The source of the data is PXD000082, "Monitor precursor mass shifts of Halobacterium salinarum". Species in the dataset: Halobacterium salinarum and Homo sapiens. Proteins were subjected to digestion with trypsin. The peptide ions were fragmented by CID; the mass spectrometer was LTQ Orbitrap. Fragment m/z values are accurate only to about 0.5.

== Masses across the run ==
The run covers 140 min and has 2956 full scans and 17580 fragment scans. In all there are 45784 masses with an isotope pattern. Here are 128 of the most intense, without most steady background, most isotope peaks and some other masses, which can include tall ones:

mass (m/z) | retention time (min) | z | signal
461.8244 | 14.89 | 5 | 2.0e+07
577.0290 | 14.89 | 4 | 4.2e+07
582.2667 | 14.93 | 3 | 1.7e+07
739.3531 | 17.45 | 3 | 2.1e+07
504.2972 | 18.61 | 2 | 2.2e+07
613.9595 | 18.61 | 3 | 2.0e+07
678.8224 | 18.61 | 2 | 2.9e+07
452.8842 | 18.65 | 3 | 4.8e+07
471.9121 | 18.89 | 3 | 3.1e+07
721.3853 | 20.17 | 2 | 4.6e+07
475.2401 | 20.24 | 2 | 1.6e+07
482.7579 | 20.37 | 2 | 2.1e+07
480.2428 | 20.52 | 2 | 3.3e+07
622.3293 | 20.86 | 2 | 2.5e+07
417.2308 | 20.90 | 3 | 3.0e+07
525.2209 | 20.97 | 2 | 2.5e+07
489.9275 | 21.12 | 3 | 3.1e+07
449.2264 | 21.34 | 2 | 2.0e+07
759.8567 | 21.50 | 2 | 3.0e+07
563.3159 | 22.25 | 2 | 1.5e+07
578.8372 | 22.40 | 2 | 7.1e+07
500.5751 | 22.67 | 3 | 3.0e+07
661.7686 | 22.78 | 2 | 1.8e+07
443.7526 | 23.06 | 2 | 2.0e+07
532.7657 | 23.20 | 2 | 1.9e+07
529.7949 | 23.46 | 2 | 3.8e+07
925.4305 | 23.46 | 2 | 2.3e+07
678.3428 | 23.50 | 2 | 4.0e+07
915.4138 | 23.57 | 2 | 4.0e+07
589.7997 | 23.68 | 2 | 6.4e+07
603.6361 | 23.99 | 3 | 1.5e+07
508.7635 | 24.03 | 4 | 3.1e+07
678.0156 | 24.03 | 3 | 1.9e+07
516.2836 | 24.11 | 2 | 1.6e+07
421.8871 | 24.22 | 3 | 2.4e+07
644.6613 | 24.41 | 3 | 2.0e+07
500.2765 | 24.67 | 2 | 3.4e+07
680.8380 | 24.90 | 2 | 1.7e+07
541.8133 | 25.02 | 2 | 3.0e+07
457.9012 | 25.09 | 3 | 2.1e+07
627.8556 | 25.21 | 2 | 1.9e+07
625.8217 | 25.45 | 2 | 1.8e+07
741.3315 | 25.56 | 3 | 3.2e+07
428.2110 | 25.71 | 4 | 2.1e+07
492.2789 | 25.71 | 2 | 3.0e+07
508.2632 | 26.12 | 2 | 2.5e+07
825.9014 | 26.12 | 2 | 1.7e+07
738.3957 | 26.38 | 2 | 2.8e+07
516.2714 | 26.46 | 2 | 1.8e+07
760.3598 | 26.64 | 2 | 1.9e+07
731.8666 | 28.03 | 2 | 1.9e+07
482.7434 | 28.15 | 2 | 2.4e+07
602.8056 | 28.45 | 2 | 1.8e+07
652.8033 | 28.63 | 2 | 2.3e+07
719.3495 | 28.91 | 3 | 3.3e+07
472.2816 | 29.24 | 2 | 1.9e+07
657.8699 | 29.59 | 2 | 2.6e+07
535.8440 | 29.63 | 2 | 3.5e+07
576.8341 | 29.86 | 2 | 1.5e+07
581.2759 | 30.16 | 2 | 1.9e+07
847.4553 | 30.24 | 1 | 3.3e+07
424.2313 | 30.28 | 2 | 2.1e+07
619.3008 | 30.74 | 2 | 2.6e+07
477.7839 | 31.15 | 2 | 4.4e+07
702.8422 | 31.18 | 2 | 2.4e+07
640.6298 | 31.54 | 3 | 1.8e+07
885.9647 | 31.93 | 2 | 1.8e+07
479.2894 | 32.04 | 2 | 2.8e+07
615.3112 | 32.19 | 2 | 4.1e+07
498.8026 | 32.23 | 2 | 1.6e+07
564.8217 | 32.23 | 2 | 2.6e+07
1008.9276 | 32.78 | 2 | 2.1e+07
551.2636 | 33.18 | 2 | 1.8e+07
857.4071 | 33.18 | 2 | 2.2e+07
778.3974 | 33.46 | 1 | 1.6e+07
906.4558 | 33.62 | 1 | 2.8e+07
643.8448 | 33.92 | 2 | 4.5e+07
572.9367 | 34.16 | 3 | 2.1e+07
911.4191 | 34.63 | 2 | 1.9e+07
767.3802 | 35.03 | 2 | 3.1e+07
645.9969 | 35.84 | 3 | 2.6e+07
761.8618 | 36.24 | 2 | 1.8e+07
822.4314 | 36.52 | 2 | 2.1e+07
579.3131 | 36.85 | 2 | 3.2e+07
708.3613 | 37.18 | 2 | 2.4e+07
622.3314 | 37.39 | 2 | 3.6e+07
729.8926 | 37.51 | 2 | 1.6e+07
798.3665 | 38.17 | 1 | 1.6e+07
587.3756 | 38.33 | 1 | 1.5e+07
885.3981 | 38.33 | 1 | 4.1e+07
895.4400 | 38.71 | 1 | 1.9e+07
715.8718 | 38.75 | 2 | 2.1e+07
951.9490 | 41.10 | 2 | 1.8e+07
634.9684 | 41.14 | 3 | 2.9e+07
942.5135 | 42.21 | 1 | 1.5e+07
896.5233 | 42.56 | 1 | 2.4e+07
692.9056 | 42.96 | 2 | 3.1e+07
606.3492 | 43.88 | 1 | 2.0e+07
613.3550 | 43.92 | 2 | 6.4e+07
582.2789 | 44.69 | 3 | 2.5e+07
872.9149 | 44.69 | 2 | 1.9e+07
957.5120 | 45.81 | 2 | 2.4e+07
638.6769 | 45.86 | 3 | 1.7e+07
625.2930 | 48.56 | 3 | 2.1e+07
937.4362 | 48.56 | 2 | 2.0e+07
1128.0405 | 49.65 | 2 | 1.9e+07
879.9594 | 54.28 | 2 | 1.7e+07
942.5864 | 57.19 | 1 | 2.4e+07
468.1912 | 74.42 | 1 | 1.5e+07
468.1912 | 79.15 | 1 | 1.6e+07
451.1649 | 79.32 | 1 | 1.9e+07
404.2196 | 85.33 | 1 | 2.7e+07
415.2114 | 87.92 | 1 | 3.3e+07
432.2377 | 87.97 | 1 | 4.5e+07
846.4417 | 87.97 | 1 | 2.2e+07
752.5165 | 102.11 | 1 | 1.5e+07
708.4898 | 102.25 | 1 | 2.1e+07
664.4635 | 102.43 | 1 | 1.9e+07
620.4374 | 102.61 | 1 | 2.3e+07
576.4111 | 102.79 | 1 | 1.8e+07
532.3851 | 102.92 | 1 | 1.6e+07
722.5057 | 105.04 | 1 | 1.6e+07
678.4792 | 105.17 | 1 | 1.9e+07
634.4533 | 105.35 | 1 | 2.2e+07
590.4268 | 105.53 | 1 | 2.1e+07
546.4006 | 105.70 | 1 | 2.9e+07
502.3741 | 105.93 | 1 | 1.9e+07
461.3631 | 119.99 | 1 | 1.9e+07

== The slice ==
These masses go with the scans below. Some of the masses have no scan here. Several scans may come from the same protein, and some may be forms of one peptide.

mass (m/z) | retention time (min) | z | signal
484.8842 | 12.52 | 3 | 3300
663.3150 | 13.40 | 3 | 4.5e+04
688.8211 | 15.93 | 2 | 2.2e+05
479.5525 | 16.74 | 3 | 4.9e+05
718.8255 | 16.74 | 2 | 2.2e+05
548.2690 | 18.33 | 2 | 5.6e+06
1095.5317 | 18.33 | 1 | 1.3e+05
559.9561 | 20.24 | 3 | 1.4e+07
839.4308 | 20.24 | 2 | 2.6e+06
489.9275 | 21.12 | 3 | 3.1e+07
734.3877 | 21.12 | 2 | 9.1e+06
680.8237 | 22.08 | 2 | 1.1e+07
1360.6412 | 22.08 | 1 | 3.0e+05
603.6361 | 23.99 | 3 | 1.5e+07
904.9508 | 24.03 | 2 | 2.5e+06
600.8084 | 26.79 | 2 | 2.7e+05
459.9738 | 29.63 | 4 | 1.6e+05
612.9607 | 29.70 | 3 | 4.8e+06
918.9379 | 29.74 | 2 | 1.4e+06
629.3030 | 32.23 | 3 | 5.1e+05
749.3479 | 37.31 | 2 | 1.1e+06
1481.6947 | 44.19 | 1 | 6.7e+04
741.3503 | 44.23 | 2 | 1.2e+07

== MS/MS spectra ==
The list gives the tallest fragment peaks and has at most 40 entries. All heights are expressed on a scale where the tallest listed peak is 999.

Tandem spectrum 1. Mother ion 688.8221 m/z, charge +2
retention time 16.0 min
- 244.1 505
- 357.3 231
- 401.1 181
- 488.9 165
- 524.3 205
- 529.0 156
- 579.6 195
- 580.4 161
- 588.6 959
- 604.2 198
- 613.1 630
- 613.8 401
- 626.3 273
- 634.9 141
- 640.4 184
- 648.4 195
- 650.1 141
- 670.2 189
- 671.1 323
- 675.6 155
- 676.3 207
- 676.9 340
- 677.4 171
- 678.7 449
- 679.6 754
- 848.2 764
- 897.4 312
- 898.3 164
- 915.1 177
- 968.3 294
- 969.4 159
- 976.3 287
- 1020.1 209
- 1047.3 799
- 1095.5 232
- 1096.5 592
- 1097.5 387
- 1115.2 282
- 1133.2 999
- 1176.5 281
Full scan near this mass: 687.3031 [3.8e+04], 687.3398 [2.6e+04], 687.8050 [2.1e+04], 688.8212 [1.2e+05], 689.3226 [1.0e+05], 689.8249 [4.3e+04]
Fragment annotation:
y2 +PK 244.1
y3 +L 357.3
y7 848.2
y8 +Q 976.3
y8++ 488.9
y9 +A 1047.3
y9++ 524.3
y10 +E 1176.5
y10++ 588.6
b4 401.1
b5 +Q 529.0
b9 1020.1
b10 +L 1133.2
precursor-H2O++ 679.6
Best match: SIEAQNM(ox)DDLPK - 0.99
From: Elongation factor 2 (fusA, Q9HM85)

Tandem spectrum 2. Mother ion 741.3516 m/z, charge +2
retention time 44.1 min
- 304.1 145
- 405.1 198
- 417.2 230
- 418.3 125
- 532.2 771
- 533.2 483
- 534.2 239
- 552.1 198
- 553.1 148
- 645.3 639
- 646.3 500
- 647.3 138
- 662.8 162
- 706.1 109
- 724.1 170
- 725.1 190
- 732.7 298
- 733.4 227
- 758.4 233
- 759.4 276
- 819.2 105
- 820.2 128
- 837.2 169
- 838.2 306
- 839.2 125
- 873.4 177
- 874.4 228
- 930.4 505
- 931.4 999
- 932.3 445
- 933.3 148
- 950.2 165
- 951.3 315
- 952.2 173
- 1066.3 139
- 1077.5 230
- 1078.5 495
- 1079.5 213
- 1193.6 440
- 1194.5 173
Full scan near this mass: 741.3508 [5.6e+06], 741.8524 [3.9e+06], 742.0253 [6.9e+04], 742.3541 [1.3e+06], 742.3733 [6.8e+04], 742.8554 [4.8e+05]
Fragment annotation:
y2 +ER 304.1
y3 +L 417.2
y4 +D 532.2
y5 +I 645.3
y6 +I 758.4
y7 +D 873.4
y8 +G 930.4
y9 +F 1077.5
b4 405.1
b5 +F 552.1
b7 +GD 724.1
b8 +I 837.2
b9 +I 950.2
b8-H2O 819.2
Best match: TGMDFGDIIDLER - 0.99
From: Elongation factor 2 (fusA, Q9HM85)

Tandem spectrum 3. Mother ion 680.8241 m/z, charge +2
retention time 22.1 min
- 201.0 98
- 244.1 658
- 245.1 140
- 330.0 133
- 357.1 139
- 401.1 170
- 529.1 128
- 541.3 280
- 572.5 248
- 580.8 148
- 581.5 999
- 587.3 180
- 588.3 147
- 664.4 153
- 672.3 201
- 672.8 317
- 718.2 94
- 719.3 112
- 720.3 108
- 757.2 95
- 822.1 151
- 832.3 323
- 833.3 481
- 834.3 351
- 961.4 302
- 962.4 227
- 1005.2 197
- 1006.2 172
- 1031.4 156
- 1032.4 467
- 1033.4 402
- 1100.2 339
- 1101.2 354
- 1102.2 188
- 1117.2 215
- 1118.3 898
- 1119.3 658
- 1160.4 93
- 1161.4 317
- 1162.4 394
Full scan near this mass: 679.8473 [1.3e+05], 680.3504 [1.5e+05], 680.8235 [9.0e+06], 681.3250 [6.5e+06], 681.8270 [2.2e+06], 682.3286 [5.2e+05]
Relative to scan 1, this peptide measures about 16.00 Da lighter. The peaks in common include that scan's b4, b5, y2 and y3. Moved by the same mass, divided by the ion's charge: scan 1's y7 to 832.3, y9 to 1031.4, y10 to 1160.4, y10++ to 580.8.
Fragment annotation:
y2 +PK 244.1
y3 +L 357.1
y5 +DD 587.3
y6 +M 718.2
y7 +N 832.3
y9 +AQ 1031.4
y10 +E 1160.4
y10++ 580.8
b2 +SI 201.0
b3 +E 330.0
b4 +A 401.1
b5 +Q 529.1
b7-NH3 757.2
Best match: SIEAQNMDDLPK - 0.99
From: Elongation factor 2 (fusA, Q9HM85)

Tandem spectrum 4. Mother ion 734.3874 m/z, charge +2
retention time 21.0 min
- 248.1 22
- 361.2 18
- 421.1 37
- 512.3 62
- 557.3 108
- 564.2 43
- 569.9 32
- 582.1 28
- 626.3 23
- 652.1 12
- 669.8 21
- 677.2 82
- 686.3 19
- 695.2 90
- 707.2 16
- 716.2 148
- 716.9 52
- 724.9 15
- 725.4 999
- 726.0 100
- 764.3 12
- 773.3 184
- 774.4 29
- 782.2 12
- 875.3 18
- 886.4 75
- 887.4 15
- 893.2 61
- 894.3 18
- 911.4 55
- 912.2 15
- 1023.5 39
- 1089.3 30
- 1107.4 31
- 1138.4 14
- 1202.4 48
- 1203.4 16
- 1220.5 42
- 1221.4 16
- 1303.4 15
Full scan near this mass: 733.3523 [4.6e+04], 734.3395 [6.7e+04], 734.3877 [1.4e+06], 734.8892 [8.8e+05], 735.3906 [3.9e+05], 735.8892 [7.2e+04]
Fragment annotation:
y2 +TK 248.1
y3 +I 361.2
y5 +PV 557.3
y7 +SE 773.3
y8 +I 886.4
y9 +H 1023.5
y9++ 512.3
y10++ +D 569.9
y11++ +I 626.3
y12++ +S 669.8
b5 582.1
b6 +I 695.2
b8 +SE 911.4
b10 +PV 1107.4
b11 +I 1220.5
b5-H2O 564.2
b6-H2O 677.2
b7-H2O 764.3
b8-H2O 893.2
b11-H2O 1202.4
precursor-H2O++ 725.4
y7 13C 774.4
y8 13C 887.4
b8 13C 912.2
b11-H2O 13C 1203.4
b11 13C 1221.4
Best match: ESIDHISEPVITK - 0.99
From: Elongation factor 2 (fusA, Q9HM85)

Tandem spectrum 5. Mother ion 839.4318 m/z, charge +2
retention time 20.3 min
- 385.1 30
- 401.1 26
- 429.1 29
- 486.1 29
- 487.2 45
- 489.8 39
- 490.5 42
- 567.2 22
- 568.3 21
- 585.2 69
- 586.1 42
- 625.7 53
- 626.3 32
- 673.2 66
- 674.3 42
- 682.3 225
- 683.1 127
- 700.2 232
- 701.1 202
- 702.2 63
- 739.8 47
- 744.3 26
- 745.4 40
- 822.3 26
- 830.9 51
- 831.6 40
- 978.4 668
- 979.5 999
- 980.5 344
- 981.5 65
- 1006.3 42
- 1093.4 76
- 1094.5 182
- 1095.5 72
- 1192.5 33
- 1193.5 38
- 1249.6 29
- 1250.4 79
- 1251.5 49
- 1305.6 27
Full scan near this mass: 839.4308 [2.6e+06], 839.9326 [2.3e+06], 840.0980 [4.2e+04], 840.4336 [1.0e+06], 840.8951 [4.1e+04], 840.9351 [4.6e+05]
Fragment annotation:
y5 487.2
y7 +GE 673.2
y8 +A 744.3
y10 +PH 978.4
y10++ 489.8
y11 +D 1093.4
y12 +V 1192.5
y13 +G 1249.6
b4 429.1
b5 +G 486.1
b6 +V 585.2
b7 +D 700.2
b6-H2O 567.2
b7-H2O 682.3
a4 401.1
b7-H2O 13C 683.1
Best match: VTDIGVDPHAGEIAAGR - 0.99
From: Elongation factor 2 (fusA, Q9HM85)

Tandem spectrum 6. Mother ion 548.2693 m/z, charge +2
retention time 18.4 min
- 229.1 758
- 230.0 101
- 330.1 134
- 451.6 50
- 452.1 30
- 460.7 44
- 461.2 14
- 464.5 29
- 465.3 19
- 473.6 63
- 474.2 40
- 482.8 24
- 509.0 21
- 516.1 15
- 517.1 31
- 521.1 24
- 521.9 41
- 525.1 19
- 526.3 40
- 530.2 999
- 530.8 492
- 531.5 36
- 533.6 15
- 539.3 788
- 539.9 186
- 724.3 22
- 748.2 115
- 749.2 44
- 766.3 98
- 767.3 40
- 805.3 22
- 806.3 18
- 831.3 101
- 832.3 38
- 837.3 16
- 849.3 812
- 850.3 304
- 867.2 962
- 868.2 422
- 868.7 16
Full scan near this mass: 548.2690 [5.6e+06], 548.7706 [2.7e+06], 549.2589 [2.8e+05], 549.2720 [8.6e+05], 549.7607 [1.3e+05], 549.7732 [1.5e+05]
Fragment annotation:
y2 +PL 229.1
y3 +T 330.1
y6 +HEQ 724.3
b6 766.3
b7 +T 867.2
b6-H2O 748.2
b7-H2O 849.3
precursor-H2O++ 539.3
b6 13C 767.3
b7-H2O 13C 850.3
b7 13C 868.2
Best match: EELHEQTPL - 0.99
From: Elongation factor 2 (fusA, Q9HM85)

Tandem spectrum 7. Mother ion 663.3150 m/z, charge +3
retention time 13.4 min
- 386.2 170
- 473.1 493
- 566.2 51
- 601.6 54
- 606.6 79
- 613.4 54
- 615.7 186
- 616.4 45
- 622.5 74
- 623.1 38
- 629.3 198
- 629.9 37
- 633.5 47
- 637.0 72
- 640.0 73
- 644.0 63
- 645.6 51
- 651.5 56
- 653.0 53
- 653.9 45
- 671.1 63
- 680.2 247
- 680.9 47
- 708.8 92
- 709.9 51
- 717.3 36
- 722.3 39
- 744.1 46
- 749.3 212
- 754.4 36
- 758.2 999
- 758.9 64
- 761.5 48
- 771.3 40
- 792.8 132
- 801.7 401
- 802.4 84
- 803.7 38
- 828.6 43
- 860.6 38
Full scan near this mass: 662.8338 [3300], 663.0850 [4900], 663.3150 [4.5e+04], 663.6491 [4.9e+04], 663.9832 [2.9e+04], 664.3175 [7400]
Fragment annotation:
y3 +PNR 386.2
y4 +S 473.1
y6 +GV 629.3
y7 +E 758.2
b10++ 566.2
b11++ +V 615.7
b12++ +E 680.2
b13++ +G 708.8
b14-H2O++ 749.3
y15++ or b15++ 801.7
Best match: RETPTSDSQEVEGVSPNR - 0.90
From: Elongation factor 2 (fusA, Q9HM85)

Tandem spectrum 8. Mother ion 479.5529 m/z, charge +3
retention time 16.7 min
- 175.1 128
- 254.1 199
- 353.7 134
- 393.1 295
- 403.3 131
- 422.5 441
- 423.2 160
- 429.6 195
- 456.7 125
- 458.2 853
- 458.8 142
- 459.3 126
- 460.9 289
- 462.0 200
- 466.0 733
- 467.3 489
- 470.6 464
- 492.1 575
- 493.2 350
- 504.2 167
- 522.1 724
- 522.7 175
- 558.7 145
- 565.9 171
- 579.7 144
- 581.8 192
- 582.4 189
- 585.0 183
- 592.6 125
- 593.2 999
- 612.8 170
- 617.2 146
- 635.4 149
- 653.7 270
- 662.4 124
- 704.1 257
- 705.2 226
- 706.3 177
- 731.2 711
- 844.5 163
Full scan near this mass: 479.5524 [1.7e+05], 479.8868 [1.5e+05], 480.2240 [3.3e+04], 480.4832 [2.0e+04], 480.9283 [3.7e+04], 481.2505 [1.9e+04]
Fragment annotation:
y1 +R 175.1
y3 +SM 393.1
y4 +E 522.1
y5 +A 593.2
y6++ +I 353.7
y11++ 612.8
b7 731.2
b8++ +I 422.5
b9++ +A 458.2
b10++ +E 522.7
Best match: RGDADSEIAESMR - 0.99
From: Elongation factor 2 (fusA, Q9HM85)

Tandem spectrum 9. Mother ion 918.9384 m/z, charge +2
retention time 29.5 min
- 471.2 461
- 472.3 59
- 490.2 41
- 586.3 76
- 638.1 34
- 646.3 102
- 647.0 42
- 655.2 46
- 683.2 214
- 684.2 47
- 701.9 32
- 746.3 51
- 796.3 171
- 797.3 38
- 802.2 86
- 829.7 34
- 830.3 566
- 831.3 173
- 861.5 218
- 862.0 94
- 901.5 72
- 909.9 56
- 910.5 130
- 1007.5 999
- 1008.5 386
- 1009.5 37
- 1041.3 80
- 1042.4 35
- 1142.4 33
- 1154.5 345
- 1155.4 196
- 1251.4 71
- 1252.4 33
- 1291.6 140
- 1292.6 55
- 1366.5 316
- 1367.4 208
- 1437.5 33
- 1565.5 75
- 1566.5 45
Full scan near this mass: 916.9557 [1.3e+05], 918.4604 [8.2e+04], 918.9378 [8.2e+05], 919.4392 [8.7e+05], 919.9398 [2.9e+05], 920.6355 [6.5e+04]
Fragment annotation:
y4 471.2
y5 +D 586.3
y7 +PI 796.3
y9 +PN 1007.5
y10 +F 1154.5
y11 +H 1291.6
y11++ 646.3
y13++ +AE 746.3
y15++ +MV 861.5
b6 683.2
b7 +F 830.3
b9 +PN 1041.3
b11 +PI 1251.4
b12 +D 1366.5
b13 +A 1437.5
b14 +Q 1565.5
y12-H2O++ 701.9
a6 655.2
a7 802.2
precursor-H2O++ 909.9
y4 13C 472.3
b6 13C 684.2
y7 13C 797.3
b7 13C 831.3
y9 13C 1008.5
b9 13C 1042.4
y10 13C 1155.4
b11 13C 1252.4
y11 13C 1292.6
b12 13C 1367.4
b14 13C 1566.5
Best match: DMVAEHFPNPIDAQPR - 0.99
From: Elongation factor 2 (fusA, Q9HM85)

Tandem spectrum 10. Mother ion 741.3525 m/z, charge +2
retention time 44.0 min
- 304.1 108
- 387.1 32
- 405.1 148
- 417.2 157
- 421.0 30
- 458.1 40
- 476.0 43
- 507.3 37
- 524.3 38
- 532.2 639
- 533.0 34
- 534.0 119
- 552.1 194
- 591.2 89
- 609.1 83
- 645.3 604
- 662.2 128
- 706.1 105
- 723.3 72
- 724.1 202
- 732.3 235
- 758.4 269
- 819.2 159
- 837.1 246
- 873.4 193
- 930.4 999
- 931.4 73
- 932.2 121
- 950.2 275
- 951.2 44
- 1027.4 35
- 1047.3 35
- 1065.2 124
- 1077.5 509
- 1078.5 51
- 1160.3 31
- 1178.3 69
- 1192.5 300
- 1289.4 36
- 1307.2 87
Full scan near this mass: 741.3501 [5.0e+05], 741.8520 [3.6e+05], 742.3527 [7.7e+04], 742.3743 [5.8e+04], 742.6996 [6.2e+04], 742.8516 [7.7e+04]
The same precursor as scan 2 and at about the same time. Recurring here: that scan's y2, y3, y4, y5, y6, y7, y8 and y9.
Fragment annotation:
y2 +ER 304.1
y3 +L 417.2
y4 +D 532.2
y5 +I 645.3
y6 +I 758.4
y7 +D 873.4
y8 +G 930.4
y9 +F 1077.5
y10 +D 1192.5
y11++ +M 662.2
b4 405.1
b5 +F 552.1
b6 +G 609.1
b7 +D 724.1
b9 +II 950.2
b11 +DL 1178.3
b4-H2O 387.1
b5-H2O 534.0
b6-H2O 591.2
b8-H2O 819.2
b10-H2O 1047.3
b11-H2O 1160.3
b12-H2O 1289.4
a5 524.3
precursor-H2O++ 732.3
y8 13C 931.4
b9 13C 951.2
y9 13C 1078.5
Best match: TGMDFGDIIDLER - 0.99
From: Elongation factor 2 (fusA, Q9HM85)

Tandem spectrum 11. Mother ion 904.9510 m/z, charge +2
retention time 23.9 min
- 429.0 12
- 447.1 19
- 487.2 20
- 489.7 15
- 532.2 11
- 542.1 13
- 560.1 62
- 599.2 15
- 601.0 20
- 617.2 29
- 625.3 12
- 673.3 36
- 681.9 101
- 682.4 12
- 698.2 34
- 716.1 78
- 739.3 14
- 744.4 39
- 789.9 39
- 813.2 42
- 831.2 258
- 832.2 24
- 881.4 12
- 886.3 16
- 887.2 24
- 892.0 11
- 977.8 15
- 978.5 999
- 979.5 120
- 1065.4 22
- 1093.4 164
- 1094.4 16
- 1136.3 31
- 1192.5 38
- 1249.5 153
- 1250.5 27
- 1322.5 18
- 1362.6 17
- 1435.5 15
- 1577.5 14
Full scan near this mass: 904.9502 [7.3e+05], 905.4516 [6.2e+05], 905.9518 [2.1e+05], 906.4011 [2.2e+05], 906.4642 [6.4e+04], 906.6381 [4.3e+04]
Relative to scan 5, the neutral mass is about 131.04 Da heavier. Shared peaks include scan 5's y5, y7, y8, y10, y11, y12 and y13. Moved by the same mass: scan 5's b4 to 560.1 (b5 here), b5 to 617.2 (b6 here), b6 to 716.1 (b7 here), b7 to 831.2 (b8 here).
Fragment annotation:
y5 487.2
y7 +GE 673.3
y8 +A 744.4
y10 +PH 978.5
y11 +D 1093.4
y12 +V 1192.5
y13 +G 1249.5
y14++ +I 681.9
y16++ +TD 789.9
b4 447.1
b5 +I 560.1
b6 +G 617.2
b7 +V 716.1
b8 +D 831.2
b10 +PH 1065.4
b11 +A 1136.3
b13 +GE 1322.5
b4-H2O 429.0
b5-H2O 542.1
b7-H2O 698.2
b8-H2O 813.2
b8 13C 832.2
y10 13C 979.5
y11 13C 1094.4
y13 13C 1250.5
Best match: MVTDIGVDPHAGEIAAGR - 0.99
From: Elongation factor 2 (fusA, Q9HM85)

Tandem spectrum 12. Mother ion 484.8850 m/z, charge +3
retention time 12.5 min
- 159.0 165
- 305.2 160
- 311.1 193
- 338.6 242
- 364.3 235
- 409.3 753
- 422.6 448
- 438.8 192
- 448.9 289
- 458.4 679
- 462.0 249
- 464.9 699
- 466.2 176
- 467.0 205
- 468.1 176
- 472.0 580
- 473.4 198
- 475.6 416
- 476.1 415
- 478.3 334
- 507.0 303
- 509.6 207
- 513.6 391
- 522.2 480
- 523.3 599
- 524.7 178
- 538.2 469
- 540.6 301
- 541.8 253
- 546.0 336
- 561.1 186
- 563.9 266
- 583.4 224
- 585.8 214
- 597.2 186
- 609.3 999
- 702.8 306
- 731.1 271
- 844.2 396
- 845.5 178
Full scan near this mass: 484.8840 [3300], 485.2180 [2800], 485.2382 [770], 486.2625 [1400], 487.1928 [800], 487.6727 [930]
Compared with scan 8, the neutral mass is about 16.00 Da heavier. Recurring here: that scan's b7, b8++ and b9++. Shifted by that mass: scan 8's y3 to 409.3, y4 to 538.2, y5 to 609.3.
Fragment annotation:
y3 +SM(ox)R 409.3
y4 +E 538.2
y5 +A 609.3
b7 731.1
b8 +I 844.2
b8++ 422.6
b9++ +A 458.4
b3-H2O 311.1
Best match: RGDADSEIAESM(ox)R - 0.60 / other - 0.40
From: Elongation factor 2 (fusA, Q9HM85), if the peptide is right

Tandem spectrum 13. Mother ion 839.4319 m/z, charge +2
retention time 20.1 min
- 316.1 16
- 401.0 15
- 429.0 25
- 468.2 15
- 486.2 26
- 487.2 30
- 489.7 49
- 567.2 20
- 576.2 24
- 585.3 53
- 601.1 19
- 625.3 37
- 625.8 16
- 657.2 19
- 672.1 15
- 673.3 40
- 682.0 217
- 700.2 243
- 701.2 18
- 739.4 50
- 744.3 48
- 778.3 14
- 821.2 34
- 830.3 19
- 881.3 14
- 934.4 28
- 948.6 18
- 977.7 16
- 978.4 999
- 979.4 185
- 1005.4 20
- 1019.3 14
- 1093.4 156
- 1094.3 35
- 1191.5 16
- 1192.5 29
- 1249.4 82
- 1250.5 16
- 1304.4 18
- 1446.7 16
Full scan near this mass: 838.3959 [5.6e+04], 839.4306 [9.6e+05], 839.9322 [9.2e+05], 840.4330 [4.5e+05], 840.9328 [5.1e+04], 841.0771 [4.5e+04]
The same precursor as scan 5 and at about the same time. Recurring here: that scan's y5, y7, y8, y10, y10++, y11, y12 and y13.
Fragment annotation:
y5 487.2
y7 +GE 673.3
y8 +A 744.3
y10 +PH 978.4
y10++ 489.7
y11 +D 1093.4
y12 +V 1192.5
y13 +G 1249.4
y13++ 625.3
y14++ +I 682.0
y15++ +D 739.4
b3 +VTD 316.1
b5 +IG 486.2
b6 +V 585.3
b7 +D 700.2
b9 +PH 934.4
b10 +A 1005.4
b12 +GE 1191.5
b15 +IAA 1446.7
b5-H2O 468.2
b6-H2O 567.2
b7 13C 701.2
y10 13C 979.4
y11 13C 1094.3
y13 13C 1250.5
Best match: VTDIGVDPHAGEIAAGR - 0.99
From: Elongation factor 2 (fusA, Q9HM85)

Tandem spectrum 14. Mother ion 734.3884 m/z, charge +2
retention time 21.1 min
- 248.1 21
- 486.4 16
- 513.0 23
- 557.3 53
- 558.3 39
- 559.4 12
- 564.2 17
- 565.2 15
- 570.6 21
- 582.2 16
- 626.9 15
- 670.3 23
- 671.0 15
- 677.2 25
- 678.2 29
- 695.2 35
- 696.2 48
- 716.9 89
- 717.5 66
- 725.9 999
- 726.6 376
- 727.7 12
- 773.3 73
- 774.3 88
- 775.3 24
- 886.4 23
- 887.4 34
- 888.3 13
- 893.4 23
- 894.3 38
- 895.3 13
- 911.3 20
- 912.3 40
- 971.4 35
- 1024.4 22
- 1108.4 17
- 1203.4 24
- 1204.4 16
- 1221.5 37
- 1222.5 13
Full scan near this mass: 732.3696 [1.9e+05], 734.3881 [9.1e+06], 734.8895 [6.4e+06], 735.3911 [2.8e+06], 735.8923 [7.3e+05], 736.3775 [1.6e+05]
Same precursor as scan 4 and at about the same time. Recurring here: that scan's b6, b8, y2, y5, y7 and y8.
Fragment annotation:
y2 +TK 248.1
y5 +PVI 557.3
y7 +SE 773.3
y8 +I 886.4
b6 695.2
b8 +SE 911.3
b5-H2O 564.2
b6-H2O 677.2
b6-NH3 678.2
b8-H2O 893.4
Best match: ESIDHISEPVITK - 0.90
From: Elongation factor 2 (fusA, Q9HM85)

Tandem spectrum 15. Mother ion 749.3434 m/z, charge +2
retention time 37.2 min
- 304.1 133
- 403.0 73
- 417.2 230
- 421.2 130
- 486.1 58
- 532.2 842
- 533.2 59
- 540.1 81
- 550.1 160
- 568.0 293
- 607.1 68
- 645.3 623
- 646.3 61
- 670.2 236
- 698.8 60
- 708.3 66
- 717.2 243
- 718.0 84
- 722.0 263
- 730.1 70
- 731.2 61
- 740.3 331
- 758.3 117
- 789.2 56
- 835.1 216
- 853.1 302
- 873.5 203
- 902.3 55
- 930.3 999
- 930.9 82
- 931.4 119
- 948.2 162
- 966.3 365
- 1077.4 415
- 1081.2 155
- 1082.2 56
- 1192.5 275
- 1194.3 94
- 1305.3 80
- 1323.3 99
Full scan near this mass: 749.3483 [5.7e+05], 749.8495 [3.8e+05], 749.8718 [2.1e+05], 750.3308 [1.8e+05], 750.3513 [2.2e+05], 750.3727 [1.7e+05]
Compared with scan 10, the neutral mass is about 15.98 Da heavier. The peaks in common include scan 10's y3, y4, y5, y6, y7, y8, y9 and y10. Moved by the same mass, divided by the ion's charge: scan 10's b4 to 421.2, b5 to 568.0, b9 to 966.3, b11 to 1194.3, y11++ to 670.2.
Fragment annotation:
y2 +ER 304.1
y3 +L 417.2
y4 +D 532.2
y5 +I 645.3
y6 +I 758.3
y7 +D 873.5
y8 +G 930.3
y9 +F 1077.4
y10 +D 1192.5
y11++ +M(ox) 670.2
y12++ +G 698.8
b4 421.2
b5 +F 568.0
b8 +GDI 853.1
b9 +I 966.3
b10 +D 1081.2
b11 +L 1194.3
b12 +E 1323.3
b4-H2O 403.0
b5-H2O 550.1
b6-H2O 607.1
b7-H2O 722.0
b8-H2O 835.1
b9-H2O 948.2
a5 540.1
precursor-H2O++ 740.3
y4 13C 533.2
y5 13C 646.3
b10 13C 1082.2
Best match: TGM(ox)DFGDIIDLER - 0.90
From: Elongation factor 2 (fusA, Q9HM85)

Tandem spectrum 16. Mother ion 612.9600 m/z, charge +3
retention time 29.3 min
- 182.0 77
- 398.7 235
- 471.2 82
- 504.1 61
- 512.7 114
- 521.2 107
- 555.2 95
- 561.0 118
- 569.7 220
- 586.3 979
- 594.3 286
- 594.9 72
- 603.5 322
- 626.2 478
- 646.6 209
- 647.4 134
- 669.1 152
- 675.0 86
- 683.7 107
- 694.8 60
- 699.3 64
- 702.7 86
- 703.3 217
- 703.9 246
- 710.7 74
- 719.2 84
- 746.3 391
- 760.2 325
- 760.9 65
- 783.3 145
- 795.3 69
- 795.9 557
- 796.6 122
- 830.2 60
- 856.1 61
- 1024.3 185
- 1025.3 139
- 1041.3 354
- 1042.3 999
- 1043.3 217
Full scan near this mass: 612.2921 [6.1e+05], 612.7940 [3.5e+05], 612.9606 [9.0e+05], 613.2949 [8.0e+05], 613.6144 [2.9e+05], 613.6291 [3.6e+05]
The same neutral mass as scan 9, at another charge and at about the same time. The peaks in common include that scan's b7, b9, y4, y5, y7, y11++ and y13++.
Fragment annotation:
y4 471.2
y5 +D 586.3
y6 +I 699.3
y7 +P 796.6
y7++ 398.7
y11++ 646.6
y13++ +AE 746.3
y14++ +V 795.9
b7 830.2
b9 +PN 1041.3
b9++ 521.2
b10++ +P 569.7
b11++ +I 626.2
b13++ +DA 719.2
b14++ +Q 783.3
b10-H2O++ 561.0
b12-H2O++ 675.0
Best match: DMVAEHFPNPIDAQPR - 0.99
From: Elongation factor 2 (fusA, Q9HM85)

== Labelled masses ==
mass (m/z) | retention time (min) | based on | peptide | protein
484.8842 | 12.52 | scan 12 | RGDADSEIAESM(ox)R (uncertain) | fusA, if the peptide is right
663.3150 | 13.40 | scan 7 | RETPTSDSQEVEGVSPNR | fusA
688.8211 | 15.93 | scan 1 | SIEAQNM(ox)DDLPK | fusA
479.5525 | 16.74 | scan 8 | RGDADSEIAESMR | fusA
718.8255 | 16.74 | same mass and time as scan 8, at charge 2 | RGDADSEIAESMR | fusA
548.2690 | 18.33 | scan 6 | EELHEQTPL | fusA
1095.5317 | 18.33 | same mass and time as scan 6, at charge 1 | EELHEQTPL | fusA
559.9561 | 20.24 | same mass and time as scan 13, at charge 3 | VTDIGVDPHAGEIAAGR | fusA
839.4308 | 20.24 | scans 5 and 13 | VTDIGVDPHAGEIAAGR | fusA
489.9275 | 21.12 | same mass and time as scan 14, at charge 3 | ESIDHISEPVITK | fusA
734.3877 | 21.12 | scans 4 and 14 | ESIDHISEPVITK | fusA
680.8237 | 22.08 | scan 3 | SIEAQNMDDLPK | fusA
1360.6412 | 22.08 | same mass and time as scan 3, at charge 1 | SIEAQNMDDLPK | fusA
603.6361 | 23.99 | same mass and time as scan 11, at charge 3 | MVTDIGVDPHAGEIAAGR | fusA
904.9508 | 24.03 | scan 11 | MVTDIGVDPHAGEIAAGR | fusA
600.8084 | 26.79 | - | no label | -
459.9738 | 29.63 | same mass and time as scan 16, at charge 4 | DMVAEHFPNPIDAQPR | fusA
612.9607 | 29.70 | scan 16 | DMVAEHFPNPIDAQPR | fusA
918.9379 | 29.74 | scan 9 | DMVAEHFPNPIDAQPR | fusA
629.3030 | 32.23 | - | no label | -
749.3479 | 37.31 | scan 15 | TGM(ox)DFGDIIDLER | fusA
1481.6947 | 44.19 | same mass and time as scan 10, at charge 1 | TGMDFGDIIDLER | fusA
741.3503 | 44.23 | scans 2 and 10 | TGMDFGDIIDLER | fusA

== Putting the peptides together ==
- Scans 1, 2, 3, 4, 5, 6, 7, 8, 9, 10, 11, 13, 14, 15 and 16: 9 peptides of Elongation factor 2 (fusA, Q9HM85). These scans cover residues 220-232, 237-245, 251-266, 273-285, 296-313, 382-406 and 467-484 of its 728 residues. Scan 12 may belong here too.